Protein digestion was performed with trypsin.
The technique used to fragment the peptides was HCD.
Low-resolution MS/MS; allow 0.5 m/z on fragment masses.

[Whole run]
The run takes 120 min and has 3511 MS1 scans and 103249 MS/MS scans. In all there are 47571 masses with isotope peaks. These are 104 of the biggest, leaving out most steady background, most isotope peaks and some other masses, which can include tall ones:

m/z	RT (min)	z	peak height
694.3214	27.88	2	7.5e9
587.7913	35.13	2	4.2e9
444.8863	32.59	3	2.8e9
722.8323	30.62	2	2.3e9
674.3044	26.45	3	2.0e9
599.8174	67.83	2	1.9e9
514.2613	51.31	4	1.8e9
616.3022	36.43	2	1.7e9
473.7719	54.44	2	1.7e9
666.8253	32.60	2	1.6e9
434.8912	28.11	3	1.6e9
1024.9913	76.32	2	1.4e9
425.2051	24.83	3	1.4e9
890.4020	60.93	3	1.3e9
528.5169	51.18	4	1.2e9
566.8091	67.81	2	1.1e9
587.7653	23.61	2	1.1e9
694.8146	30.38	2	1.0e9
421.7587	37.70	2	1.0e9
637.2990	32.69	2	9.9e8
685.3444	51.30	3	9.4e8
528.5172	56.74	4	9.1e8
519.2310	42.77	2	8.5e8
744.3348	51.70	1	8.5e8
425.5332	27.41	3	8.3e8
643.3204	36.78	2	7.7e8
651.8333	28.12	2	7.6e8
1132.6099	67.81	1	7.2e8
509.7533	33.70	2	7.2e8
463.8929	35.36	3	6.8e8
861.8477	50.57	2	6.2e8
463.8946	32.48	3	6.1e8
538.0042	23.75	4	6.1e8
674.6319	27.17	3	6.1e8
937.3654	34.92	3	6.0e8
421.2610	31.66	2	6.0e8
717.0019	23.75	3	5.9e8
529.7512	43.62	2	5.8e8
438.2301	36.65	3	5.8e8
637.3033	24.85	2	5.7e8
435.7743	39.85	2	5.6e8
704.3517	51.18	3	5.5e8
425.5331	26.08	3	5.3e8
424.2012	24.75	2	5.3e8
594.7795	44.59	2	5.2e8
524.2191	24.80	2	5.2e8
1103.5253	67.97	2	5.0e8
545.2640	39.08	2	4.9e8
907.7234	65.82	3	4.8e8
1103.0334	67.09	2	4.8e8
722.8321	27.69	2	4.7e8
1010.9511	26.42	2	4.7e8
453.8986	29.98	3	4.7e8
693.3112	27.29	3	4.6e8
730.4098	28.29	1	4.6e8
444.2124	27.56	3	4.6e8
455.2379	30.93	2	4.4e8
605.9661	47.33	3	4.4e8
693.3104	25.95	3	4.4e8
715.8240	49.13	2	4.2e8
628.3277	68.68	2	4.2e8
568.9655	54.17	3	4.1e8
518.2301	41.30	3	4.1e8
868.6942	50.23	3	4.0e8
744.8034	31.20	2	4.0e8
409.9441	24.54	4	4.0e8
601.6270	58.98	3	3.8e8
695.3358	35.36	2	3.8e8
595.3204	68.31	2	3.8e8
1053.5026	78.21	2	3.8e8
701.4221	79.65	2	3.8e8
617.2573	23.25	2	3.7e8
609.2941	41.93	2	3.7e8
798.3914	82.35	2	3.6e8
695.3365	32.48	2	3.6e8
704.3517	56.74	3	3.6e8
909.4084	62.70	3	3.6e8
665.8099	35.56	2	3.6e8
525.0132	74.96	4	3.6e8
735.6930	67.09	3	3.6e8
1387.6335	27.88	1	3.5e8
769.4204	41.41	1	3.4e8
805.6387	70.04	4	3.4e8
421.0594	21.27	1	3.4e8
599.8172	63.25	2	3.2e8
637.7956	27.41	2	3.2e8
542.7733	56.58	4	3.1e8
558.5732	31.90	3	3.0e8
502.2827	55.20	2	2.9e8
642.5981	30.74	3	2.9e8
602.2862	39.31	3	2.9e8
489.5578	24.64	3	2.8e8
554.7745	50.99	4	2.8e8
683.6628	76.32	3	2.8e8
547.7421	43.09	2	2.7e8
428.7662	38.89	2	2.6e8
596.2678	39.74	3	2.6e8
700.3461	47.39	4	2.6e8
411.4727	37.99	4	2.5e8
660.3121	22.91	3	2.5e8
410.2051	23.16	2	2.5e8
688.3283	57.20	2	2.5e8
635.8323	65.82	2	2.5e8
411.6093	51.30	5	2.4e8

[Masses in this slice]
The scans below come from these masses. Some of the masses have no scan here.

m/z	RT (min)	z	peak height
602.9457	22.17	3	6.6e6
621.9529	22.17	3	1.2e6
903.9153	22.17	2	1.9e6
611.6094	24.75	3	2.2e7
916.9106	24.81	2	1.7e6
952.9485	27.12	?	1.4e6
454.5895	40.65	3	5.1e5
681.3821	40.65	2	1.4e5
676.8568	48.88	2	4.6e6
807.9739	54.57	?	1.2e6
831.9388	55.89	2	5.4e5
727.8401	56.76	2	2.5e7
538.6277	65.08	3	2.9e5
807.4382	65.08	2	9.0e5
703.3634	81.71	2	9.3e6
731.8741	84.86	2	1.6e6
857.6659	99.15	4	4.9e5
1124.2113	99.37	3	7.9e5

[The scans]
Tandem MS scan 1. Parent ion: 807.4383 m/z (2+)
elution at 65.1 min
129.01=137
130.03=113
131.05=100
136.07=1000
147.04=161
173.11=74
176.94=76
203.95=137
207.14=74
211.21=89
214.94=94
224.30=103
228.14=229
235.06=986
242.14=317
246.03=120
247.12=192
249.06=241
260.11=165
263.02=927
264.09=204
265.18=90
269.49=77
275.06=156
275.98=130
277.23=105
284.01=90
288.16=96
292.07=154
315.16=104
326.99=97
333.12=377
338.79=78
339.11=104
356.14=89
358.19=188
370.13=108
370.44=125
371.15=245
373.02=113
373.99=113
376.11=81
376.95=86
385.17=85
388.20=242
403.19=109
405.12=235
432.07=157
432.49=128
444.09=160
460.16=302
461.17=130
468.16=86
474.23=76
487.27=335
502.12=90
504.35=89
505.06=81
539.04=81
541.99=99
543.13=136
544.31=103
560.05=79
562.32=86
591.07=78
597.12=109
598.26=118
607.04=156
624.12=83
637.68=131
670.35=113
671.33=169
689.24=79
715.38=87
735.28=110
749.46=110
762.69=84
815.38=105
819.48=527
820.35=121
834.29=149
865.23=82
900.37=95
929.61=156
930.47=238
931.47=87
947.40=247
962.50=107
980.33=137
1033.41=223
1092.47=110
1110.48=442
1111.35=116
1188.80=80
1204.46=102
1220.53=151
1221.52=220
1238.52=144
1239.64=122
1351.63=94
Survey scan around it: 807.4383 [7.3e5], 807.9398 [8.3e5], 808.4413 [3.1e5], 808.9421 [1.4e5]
Potential peptides:
* VYIQYQGFQVQLK, 99%
Peak assignments: y1-H2O at 129.01, immonium Y at 136.07, y1 at 147.04, a2 at 235.06, y2-H2O at 242.14, y2 at 260.11, b2 at 263.02, b3-H2O at 358.19, y3-H2O at 370.13, y3-NH3 at 371.15, b3 at 376.11, y3 at 388.20, y8²⁺ at 474.23, y4 at 487.27, b4 at 504.35, y5-NH3 at 598.26, y7 at 819.48, y7+i at 820.35, b7-H2O at 834.29, y8-NH3 at 930.47, y8-NH3+i at 931.47, y8 at 947.40, y9 at 1110.48, y9+i at 1111.35, y10-NH3 at 1221.52, y10 at 1238.52, y10+i at 1239.64, y11 at 1351.63

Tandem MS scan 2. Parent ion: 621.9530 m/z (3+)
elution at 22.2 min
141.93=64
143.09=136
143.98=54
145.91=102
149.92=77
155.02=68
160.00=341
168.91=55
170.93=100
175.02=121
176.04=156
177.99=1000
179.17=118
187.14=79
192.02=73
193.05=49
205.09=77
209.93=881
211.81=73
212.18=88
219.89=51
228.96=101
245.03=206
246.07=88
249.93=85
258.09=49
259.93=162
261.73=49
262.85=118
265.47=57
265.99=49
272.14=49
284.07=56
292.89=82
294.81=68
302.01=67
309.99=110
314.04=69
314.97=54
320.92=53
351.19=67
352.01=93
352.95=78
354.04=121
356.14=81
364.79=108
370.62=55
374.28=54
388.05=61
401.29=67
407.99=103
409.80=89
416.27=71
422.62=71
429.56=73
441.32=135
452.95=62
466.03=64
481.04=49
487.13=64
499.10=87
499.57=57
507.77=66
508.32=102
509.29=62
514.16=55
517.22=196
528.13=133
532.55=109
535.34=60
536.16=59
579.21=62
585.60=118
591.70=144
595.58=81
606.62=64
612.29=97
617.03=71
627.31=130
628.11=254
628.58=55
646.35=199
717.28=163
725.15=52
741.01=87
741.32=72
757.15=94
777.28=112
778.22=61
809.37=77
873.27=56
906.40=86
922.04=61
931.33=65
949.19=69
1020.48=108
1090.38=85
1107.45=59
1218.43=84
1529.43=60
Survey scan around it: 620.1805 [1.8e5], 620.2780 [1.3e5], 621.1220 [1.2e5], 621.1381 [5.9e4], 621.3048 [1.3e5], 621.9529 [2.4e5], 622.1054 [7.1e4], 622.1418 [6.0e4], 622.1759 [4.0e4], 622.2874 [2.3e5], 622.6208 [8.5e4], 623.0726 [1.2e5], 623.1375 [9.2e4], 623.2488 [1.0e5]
Potential peptides:
* [+57.0215]-GRGDGQESSDTAETVAAR, 55%
* GRGD[+57.0215]GQESSDTAETVAAR, 15%
The site of the modification is ambiguous.
Peak assignments for the leading candidate: y1 at 175.02, y2-NH3 at 228.96, y2 at 246.07, b3-H2O at 309.99, y8²⁺ at 409.80, y4 at 416.27, b8²⁺ at 422.62, b9²⁺ at 466.03, y5 at 517.22, b6 at 628.11, y6 at 646.35, y7 at 717.28, b7 at 757.15, b9 at 931.33, y10 at 1020.48, y11-NH3 at 1090.38, y11 at 1107.45, b12 at 1218.43

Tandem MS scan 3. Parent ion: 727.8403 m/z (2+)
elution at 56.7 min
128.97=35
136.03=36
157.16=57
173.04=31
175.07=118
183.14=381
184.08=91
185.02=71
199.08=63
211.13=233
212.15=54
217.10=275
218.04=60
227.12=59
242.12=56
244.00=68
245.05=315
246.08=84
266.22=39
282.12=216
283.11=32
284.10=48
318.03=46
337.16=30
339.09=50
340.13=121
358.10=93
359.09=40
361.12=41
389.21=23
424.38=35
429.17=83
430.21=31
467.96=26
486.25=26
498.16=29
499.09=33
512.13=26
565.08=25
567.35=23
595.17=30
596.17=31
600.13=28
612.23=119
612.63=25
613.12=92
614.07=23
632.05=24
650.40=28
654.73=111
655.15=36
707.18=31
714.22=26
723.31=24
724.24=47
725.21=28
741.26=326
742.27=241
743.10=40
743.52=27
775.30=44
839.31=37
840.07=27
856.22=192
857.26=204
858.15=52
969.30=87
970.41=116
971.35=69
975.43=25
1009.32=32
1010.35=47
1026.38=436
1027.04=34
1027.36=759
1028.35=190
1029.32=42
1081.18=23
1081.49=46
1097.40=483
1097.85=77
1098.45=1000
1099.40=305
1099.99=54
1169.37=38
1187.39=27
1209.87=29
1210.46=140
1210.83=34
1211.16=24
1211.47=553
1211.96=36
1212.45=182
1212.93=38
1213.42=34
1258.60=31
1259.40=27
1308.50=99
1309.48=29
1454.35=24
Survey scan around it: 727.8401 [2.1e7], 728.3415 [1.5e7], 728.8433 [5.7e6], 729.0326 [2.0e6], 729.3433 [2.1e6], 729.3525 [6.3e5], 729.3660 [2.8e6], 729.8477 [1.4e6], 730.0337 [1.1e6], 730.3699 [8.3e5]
Potential peptides:
* FPLAGLDENYC[+57.0215]R, 99%
Peak assignments: immonium Y at 136.03, y1 at 175.07, a2 at 217.10, b2-H2O at 227.12, b2 at 245.05, y2-NH3 at 318.03, b3-H2O at 340.13, b3 at 358.10, b4 at 429.17, b4+i at 430.21, b5 at 486.25, y3 at 498.16, y4-NH3 at 595.17, y4 at 612.23, y11²⁺ at 654.73, b7 at 714.22, y5-H2O at 723.31, y5-NH3 at 724.24, y5-NH3+i at 725.21, y5 at 741.26, y6-NH3 at 839.31, y6 at 856.22, y7 at 969.30, y8-NH3 at 1009.32, y8 at 1026.38, y9 at 1097.40, y10 at 1210.46

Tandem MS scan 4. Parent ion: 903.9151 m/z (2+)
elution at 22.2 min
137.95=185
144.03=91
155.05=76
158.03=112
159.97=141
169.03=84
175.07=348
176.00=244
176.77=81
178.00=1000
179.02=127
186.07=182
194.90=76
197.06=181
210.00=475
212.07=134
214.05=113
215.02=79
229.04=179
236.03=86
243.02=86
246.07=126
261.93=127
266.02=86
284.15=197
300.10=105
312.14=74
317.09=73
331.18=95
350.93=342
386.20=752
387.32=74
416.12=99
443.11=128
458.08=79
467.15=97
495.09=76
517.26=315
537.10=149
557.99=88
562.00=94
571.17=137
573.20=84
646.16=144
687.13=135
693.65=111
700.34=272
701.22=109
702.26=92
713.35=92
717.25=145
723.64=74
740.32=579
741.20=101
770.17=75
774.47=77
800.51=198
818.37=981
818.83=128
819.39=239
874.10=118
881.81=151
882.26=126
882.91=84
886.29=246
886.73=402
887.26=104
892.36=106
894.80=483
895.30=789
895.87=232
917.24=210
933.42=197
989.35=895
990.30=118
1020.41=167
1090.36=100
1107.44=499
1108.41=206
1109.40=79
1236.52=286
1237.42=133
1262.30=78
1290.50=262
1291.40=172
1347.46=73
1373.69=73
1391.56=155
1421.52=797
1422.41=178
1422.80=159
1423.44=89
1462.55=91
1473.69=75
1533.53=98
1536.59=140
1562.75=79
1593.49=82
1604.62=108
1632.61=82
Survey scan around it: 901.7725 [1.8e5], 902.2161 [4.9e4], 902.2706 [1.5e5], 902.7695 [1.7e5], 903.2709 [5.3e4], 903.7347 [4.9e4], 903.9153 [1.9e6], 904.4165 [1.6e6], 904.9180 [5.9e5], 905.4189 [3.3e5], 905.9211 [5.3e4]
Potential peptides:
* GRGDGQESSDTAETVAAR, 99%
Peak assignments: y1-NH3 at 158.03, y1 at 175.07, a2 at 186.07, b2-NH3 at 197.06, b2 at 214.05, y2-NH3 at 229.04, a3 at 243.02, y2 at 246.07, y3-NH3 at 300.10, y3 at 317.09, b4 at 386.20, b4+i at 387.32, y4 at 416.12, b5 at 443.11, y9²⁺ at 467.15, b10²⁺ at 495.09, y5 at 517.26, b6 at 571.17, b7 or y7-NH3 at 700.34, y7 at 717.25, b8-NH3 at 770.17, y8 at 818.37, precursor-H2O²⁺ at 895.30, y9 at 933.42, b10 at 989.35, b10+i at 990.30, y10 at 1020.41, b11 at 1090.36, y11 at 1107.44, y11+i at 1108.41, y12 at 1236.52, y12+i at 1237.42, b13 at 1290.50, b13+i at 1291.40, y13-NH3 at 1347.46, b14-H2O at 1373.69, b14 at 1391.56, y14 at 1421.52, y14+i at 1422.41, b15-NH3 at 1473.69, y15 at 1536.59, b17 at 1632.61

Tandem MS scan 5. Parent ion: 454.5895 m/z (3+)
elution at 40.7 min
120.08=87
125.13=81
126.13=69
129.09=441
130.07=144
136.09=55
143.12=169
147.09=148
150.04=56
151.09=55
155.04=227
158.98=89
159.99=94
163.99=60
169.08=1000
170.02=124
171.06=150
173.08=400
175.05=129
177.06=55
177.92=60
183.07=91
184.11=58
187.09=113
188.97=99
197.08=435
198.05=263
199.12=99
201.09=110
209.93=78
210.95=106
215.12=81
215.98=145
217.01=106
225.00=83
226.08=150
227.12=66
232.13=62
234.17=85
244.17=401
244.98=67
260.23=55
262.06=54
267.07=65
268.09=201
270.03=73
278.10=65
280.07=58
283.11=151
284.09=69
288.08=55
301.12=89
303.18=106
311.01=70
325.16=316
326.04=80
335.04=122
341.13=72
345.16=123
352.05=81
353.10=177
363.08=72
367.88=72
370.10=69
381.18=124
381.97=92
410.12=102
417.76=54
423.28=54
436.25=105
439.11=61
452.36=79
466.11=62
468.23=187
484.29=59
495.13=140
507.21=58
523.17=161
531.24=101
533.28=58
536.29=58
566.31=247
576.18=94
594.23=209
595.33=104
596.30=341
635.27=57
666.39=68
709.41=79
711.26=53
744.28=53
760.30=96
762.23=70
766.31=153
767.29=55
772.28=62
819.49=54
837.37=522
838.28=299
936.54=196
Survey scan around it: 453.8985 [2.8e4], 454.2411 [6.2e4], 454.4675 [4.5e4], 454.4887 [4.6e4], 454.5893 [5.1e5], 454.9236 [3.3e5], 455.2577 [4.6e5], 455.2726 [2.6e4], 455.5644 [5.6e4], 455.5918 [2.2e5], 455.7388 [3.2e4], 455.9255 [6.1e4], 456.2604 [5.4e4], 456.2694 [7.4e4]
Potential peptides:
* GASIPVAGLGASHPK, 99%
Peak assignments: b2 or y1-H2O at 129.09, y1 at 147.09, b3 at 215.98, y2-H2O at 226.08, y2 at 244.17, a4 at 301.12, y3 at 381.18, y4 at 468.23, y6 at 596.30, y7 at 709.41, y8 or b9 at 766.31, y9 at 837.37, y9+i at 838.28, y10 at 936.54

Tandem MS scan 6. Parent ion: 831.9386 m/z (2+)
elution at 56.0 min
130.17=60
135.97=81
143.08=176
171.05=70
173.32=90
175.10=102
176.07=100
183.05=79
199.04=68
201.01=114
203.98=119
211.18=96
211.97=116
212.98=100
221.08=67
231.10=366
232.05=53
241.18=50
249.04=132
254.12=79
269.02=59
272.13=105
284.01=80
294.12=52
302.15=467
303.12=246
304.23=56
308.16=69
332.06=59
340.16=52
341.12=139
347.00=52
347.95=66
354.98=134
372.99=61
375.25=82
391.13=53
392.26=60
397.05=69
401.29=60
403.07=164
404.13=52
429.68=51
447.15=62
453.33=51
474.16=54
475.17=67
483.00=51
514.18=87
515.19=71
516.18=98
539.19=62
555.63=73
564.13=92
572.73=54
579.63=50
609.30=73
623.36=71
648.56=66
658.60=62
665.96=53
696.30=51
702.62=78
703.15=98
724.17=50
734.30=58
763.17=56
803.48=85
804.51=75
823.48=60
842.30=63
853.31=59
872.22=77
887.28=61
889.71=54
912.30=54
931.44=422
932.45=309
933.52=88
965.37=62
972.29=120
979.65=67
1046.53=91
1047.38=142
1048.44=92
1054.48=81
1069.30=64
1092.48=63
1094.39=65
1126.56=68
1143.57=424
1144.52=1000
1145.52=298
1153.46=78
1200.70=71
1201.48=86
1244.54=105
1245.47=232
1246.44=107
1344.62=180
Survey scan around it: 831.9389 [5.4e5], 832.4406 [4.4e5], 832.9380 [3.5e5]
Potential peptides:
* FTAVTPDGATVEVTVR, 98%
Peak assignments: y1 at 175.10, a2 at 221.08, b2-H2O at 231.10, b2 at 249.04, b3-H2O at 302.15, y3 at 375.25, a4 at 391.13, b4-H2O at 401.29, y4 at 474.16, y7 at 803.48, b9-H2O at 842.30, y9 at 931.44, y9+i at 932.45, y10 at 1046.53, y11-NH3 at 1126.56, y11 at 1143.57, y12 at 1244.54

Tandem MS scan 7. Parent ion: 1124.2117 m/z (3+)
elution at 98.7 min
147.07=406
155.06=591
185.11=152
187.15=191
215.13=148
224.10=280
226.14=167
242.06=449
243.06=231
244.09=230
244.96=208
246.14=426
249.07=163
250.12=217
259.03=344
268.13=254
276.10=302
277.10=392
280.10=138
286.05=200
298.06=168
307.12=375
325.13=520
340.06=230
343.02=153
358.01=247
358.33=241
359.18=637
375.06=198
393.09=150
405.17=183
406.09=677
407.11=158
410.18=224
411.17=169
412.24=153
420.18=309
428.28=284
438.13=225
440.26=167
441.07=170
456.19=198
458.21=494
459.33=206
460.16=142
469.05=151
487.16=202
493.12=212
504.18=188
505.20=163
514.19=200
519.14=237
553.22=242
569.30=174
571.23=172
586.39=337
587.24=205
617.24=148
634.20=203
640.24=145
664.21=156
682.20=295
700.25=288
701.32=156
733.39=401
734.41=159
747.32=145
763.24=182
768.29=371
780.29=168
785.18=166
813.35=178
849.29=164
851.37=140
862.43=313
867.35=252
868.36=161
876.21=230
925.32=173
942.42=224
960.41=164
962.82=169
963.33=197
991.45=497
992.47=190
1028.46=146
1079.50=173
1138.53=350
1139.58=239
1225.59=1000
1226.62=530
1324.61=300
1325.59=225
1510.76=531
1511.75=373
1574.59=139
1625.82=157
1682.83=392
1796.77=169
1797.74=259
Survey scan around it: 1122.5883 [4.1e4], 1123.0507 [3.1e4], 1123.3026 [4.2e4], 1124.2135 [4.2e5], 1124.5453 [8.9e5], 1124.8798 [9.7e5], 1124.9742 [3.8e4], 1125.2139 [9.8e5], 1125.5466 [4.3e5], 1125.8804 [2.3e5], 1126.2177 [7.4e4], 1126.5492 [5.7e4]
Potential peptides:
* GPSTLDELFEELDKNGDGEVSFEEFQVLVK, 99%
Peak assignments: y1 at 147.07, b2 at 155.06, b3-H2O at 224.10, b3 at 242.06, y2 at 246.14, b4-H2O at 325.13, b4 at 343.02, y3 at 359.18, b5-H2O at 438.13, y4-H2O at 440.26, b5 at 456.19, y4 at 458.21, y4+i at 459.33, b6-H2O at 553.22, y5-NH3 at 569.30, b6 at 571.23, y5 at 586.39, b7-H2O at 682.20, b7 at 700.25, b7+i at 701.32, y6 at 733.39, y6+i at 734.41, b8 at 813.35, y7 at 862.43, b9-H2O at 942.42, b9 at 960.41, y17²⁺ at 962.82, y8 at 991.45, y8+i at 992.47, y9 at 1138.53, y9+i at 1139.58, y10 at 1225.59, y10+i at 1226.62, y11 at 1324.61, y11+i at 1325.59, y13 at 1510.76, y13+i at 1511.75, b14 at 1574.59, y14 at 1625.82, y15 at 1682.83, y16 at 1796.77

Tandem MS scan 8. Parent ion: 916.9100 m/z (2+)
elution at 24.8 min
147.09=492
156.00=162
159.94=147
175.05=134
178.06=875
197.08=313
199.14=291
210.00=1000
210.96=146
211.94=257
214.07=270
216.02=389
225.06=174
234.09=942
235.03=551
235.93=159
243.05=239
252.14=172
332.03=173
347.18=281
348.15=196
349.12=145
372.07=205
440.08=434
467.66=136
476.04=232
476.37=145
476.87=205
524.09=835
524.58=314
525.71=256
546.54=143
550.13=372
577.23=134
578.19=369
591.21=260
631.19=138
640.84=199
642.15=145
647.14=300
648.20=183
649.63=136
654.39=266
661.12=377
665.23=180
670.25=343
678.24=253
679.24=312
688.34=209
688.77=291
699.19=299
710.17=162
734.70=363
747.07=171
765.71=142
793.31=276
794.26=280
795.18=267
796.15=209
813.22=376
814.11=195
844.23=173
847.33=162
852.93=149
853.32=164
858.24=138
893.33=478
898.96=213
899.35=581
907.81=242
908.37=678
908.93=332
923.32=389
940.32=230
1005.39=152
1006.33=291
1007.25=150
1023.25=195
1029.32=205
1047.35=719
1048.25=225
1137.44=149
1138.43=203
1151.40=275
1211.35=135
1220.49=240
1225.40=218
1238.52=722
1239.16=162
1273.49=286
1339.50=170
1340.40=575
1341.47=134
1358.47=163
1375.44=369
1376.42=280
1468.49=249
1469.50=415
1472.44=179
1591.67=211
Potential peptides:
* QLTDHSEETNSDELSK, 99%
Peak assignments: y1 at 147.09, a2 at 214.07, b2-NH3 at 225.06, y2 at 234.09, y3 at 347.18, b4-H2O at 440.08, y4 at 476.37, b5-H2O at 577.23, b5-NH3 or b10²⁺ at 578.19, y5 at 591.21, b6-NH3 at 665.23, y6 at 678.24, b12²⁺ or y12-H2O²⁺ at 679.24, y12²⁺ at 688.34, b7-H2O at 793.31, b7-NH3 at 794.26, y15²⁺ at 852.93, y8 at 893.33, precursor-H2O²⁺ at 907.81, b8-NH3 at 923.32, b8 at 940.32, y9-NH3 at 1005.39, b10-H2O at 1137.44, b10-NH3 at 1138.43, y10 at 1151.40, y11-H2O at 1220.49, b11-NH3 at 1225.40, y11 at 1238.52, b12-H2O at 1339.50, y12 at 1375.44, y12+i at 1376.42, b13-H2O at 1468.49, b13-NH3 at 1469.50, y14 at 1591.67

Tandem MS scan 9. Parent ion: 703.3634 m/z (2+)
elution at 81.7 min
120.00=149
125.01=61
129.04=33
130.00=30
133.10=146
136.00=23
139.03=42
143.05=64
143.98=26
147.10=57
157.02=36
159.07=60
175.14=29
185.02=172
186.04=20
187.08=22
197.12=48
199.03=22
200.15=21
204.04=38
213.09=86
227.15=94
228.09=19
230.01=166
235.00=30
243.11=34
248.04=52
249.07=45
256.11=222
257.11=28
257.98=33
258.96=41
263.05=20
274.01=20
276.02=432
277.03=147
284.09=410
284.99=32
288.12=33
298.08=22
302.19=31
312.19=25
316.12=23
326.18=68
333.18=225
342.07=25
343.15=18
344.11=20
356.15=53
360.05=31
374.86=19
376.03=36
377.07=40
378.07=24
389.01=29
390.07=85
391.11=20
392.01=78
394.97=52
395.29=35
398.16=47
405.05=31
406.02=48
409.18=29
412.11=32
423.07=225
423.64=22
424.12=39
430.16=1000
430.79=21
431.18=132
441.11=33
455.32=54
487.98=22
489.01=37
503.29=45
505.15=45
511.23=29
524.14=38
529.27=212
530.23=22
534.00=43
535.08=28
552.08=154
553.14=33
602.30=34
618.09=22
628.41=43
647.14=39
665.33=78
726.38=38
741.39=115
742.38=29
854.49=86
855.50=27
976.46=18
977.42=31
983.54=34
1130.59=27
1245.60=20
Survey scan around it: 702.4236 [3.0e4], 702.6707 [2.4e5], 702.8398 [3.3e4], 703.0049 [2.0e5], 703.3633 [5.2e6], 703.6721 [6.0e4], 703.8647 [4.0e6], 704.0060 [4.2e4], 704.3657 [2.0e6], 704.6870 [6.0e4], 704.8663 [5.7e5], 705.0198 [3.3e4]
Potential peptides:
* C[+57.0215]DFEILVVPWK, 99%
Peak assignments: immonium F at 120.00, y1-H2O at 129.04, a1 at 133.10, y1 at 147.10, immonium W at 159.07, a2 at 248.04, b2-H2O at 257.98, b2 at 276.02, y2-NH3 at 316.12, y2 at 333.18, b3-H2O at 405.05, b3 at 423.07, y3 at 430.16, y4-H2O at 511.23, a4 at 524.14, y4 at 529.27, y4+i at 530.23, b4 at 552.08, b4+i at 553.14, y5 at 628.41, b5-H2O at 647.14, b5 at 665.33, y6 at 741.39, y6+i at 742.38, y7 at 854.49, y7+i at 855.50, b8 at 976.46, y8 at 983.54, y9 at 1130.59, y10 at 1245.60

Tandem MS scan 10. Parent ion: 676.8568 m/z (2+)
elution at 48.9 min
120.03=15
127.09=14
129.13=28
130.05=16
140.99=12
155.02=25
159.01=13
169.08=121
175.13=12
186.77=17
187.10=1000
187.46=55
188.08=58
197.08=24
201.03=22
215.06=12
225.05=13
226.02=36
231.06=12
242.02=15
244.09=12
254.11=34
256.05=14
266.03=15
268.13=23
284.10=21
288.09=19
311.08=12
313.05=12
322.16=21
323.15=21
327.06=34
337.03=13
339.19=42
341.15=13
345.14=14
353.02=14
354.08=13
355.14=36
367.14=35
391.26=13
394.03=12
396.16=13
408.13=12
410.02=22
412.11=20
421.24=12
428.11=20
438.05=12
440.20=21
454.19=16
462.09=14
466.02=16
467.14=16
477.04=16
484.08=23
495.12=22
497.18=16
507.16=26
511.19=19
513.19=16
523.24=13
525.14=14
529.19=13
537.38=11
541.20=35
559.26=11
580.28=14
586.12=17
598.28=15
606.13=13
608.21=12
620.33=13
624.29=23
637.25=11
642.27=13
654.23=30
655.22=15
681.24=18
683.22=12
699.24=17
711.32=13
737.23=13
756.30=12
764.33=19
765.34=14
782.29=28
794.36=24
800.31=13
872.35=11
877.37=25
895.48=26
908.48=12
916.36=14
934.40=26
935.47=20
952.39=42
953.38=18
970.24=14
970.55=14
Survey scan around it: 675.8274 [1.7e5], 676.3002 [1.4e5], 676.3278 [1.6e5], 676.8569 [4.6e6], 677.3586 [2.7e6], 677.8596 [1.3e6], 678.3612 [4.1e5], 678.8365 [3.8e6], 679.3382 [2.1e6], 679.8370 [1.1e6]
Potential peptides:
* LGPVSAEGTTGPVPA, 99%
Peak assignments: y2-H2O at 169.08, y2 at 187.10, a4 at 339.19, b4 at 367.14, y5 at 440.20, b6-H2O at 507.16, y6 at 541.20, y7-H2O at 624.29, b7 at 654.23, b7+i at 655.22, b9-H2O at 794.36, b10-H2O at 895.48, b11-H2O at 952.39, b11-H2O+i at 953.38

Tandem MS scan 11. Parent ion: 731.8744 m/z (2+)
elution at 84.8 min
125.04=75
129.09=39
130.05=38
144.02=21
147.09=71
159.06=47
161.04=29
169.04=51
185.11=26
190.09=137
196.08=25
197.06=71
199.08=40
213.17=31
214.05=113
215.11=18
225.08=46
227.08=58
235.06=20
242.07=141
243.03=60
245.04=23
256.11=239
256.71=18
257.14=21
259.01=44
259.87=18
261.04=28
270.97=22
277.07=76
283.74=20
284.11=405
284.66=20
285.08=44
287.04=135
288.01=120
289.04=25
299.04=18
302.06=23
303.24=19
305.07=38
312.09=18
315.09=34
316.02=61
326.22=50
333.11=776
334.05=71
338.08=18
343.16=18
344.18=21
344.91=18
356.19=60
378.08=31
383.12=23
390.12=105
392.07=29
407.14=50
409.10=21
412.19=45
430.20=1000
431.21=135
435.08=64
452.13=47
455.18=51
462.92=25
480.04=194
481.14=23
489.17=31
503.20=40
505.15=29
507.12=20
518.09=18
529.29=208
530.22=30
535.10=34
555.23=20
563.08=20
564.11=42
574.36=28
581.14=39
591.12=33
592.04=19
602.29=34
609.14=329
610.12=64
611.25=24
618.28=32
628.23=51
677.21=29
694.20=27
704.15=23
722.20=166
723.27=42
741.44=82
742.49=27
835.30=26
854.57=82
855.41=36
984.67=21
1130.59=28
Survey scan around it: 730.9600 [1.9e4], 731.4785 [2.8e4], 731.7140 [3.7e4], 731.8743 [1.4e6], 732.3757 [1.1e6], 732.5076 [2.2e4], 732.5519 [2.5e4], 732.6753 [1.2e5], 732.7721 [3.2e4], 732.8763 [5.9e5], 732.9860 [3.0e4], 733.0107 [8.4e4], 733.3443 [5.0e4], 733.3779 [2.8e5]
Compared with scan 9, the neutral mass is about 57.02 Da heavier. Recurring here: scan 9's y1, y2, y3, y4, y6 and y7. Shifted by that mass: scan 9's b3 to 480.04, b4 to 609.14, b5 to 722.20.
Potential peptides:
* [+57.0215]-C[+57.0215]DFEILVVPWK, 50%
* C[+57.0215]D[+57.0215]FEILVVPWK, 20%
The site of the modification is ambiguous.
Peak assignments for the leading candidate: y1-H2O at 129.09, y1 at 147.09, immonium W at 159.06, a1 at 190.09, a2 at 305.07, y2 at 333.11, y3-H2O at 412.19, y3 at 430.20, y3+i at 431.21, a3 at 452.13, b3 at 480.04, b3+i at 481.14, y4 at 529.29, y4+i at 530.22, a4 at 581.14, b4-H2O at 591.12, b4 at 609.14, b4+i at 610.12, b5-H2O at 704.15, b5 at 722.20, b5+i at 723.27, y6 at 741.44, y6+i at 742.49, b6 at 835.30, y7 at 854.57, y7+i at 855.41

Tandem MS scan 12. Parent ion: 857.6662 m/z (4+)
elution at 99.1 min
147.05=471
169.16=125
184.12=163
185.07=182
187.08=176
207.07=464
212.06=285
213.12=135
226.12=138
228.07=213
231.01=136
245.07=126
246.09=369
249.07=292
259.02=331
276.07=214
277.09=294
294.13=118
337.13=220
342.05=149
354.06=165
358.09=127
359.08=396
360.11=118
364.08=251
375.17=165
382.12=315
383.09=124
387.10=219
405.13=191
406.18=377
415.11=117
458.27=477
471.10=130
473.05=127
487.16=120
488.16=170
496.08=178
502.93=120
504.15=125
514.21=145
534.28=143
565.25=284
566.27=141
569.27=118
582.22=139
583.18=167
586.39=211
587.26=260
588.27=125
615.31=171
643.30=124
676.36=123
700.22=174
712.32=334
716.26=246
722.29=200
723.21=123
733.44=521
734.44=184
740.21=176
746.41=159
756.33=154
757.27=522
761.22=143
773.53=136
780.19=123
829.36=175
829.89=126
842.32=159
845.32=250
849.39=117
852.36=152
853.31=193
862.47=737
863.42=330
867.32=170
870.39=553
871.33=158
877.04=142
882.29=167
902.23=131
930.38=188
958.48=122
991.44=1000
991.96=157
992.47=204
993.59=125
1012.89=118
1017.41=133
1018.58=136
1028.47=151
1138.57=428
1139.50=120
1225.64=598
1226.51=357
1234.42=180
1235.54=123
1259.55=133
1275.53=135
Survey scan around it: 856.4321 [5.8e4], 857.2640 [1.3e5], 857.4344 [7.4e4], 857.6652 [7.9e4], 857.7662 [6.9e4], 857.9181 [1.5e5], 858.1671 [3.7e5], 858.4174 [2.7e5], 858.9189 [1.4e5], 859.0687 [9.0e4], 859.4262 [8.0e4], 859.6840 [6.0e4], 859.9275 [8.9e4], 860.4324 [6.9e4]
Potential peptides: none found

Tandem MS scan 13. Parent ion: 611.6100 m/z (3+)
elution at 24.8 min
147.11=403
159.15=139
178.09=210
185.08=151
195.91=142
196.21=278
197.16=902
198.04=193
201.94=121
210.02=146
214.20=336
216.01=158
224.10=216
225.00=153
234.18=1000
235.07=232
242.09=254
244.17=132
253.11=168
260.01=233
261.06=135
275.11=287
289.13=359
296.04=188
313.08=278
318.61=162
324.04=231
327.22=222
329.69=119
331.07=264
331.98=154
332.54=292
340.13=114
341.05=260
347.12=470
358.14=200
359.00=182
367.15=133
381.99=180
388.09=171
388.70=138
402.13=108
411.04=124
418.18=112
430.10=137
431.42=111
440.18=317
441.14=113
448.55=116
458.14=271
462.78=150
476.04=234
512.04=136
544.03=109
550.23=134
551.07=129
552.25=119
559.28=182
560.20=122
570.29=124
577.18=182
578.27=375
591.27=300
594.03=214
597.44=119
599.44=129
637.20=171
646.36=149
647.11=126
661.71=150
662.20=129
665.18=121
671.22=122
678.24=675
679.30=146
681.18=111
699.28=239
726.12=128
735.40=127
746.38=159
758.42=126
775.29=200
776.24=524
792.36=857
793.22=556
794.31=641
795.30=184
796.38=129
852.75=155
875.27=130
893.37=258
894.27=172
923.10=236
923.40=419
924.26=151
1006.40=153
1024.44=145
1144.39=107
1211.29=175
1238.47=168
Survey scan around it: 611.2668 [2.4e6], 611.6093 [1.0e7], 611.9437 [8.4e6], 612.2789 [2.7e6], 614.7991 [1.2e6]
Same neutral mass as scan 8, at another charge and at about the same time. Recurring here: that scan's y1, y2, y3, y5, y6, y8, y11 and y15²⁺.
Potential peptides:
* QLTDHSEETNSDELSK, 99%
Peak assignments: y1 at 147.11, a2 at 214.20, b2-H2O at 224.10, y2 at 234.18, b2 at 242.09, y3 at 347.12, b4-H2O at 440.18, b4 at 458.14, b5-H2O at 577.18, b10²⁺ at 578.27, y5 at 591.27, y6 at 678.24, y7-NH3 at 775.29, y7 at 792.36, y7+i at 793.22, b7-NH3 at 794.31, b7-NH3+i at 795.30, y15²⁺ at 852.75, y8 at 893.37, y8+i at 894.27, y11 at 1238.47

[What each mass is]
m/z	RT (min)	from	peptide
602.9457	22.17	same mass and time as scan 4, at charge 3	GRGDGQESSDTAETVAAR
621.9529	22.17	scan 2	[+57.0215]-GRGDGQESSDTAETVAAR (uncertain)
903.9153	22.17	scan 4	GRGDGQESSDTAETVAAR
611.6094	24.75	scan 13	QLTDHSEETNSDELSK
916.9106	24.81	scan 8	QLTDHSEETNSDELSK
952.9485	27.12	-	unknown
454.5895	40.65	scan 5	GASIPVAGLGASHPK
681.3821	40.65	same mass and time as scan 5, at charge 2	GASIPVAGLGASHPK
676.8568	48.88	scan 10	LGPVSAEGTTGPVPA
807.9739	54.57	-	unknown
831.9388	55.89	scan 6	FTAVTPDGATVEVTVR
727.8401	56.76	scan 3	FPLAGLDENYC[+57.0215]R
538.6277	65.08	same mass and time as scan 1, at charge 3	VYIQYQGFQVQLK
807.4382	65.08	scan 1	VYIQYQGFQVQLK
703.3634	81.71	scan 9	C[+57.0215]DFEILVVPWK
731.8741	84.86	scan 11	[+57.0215]-C[+57.0215]DFEILVVPWK (uncertain)
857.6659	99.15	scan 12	unknown
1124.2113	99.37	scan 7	GPSTLDELFEELDKNGDGEVSFEEFQVLVK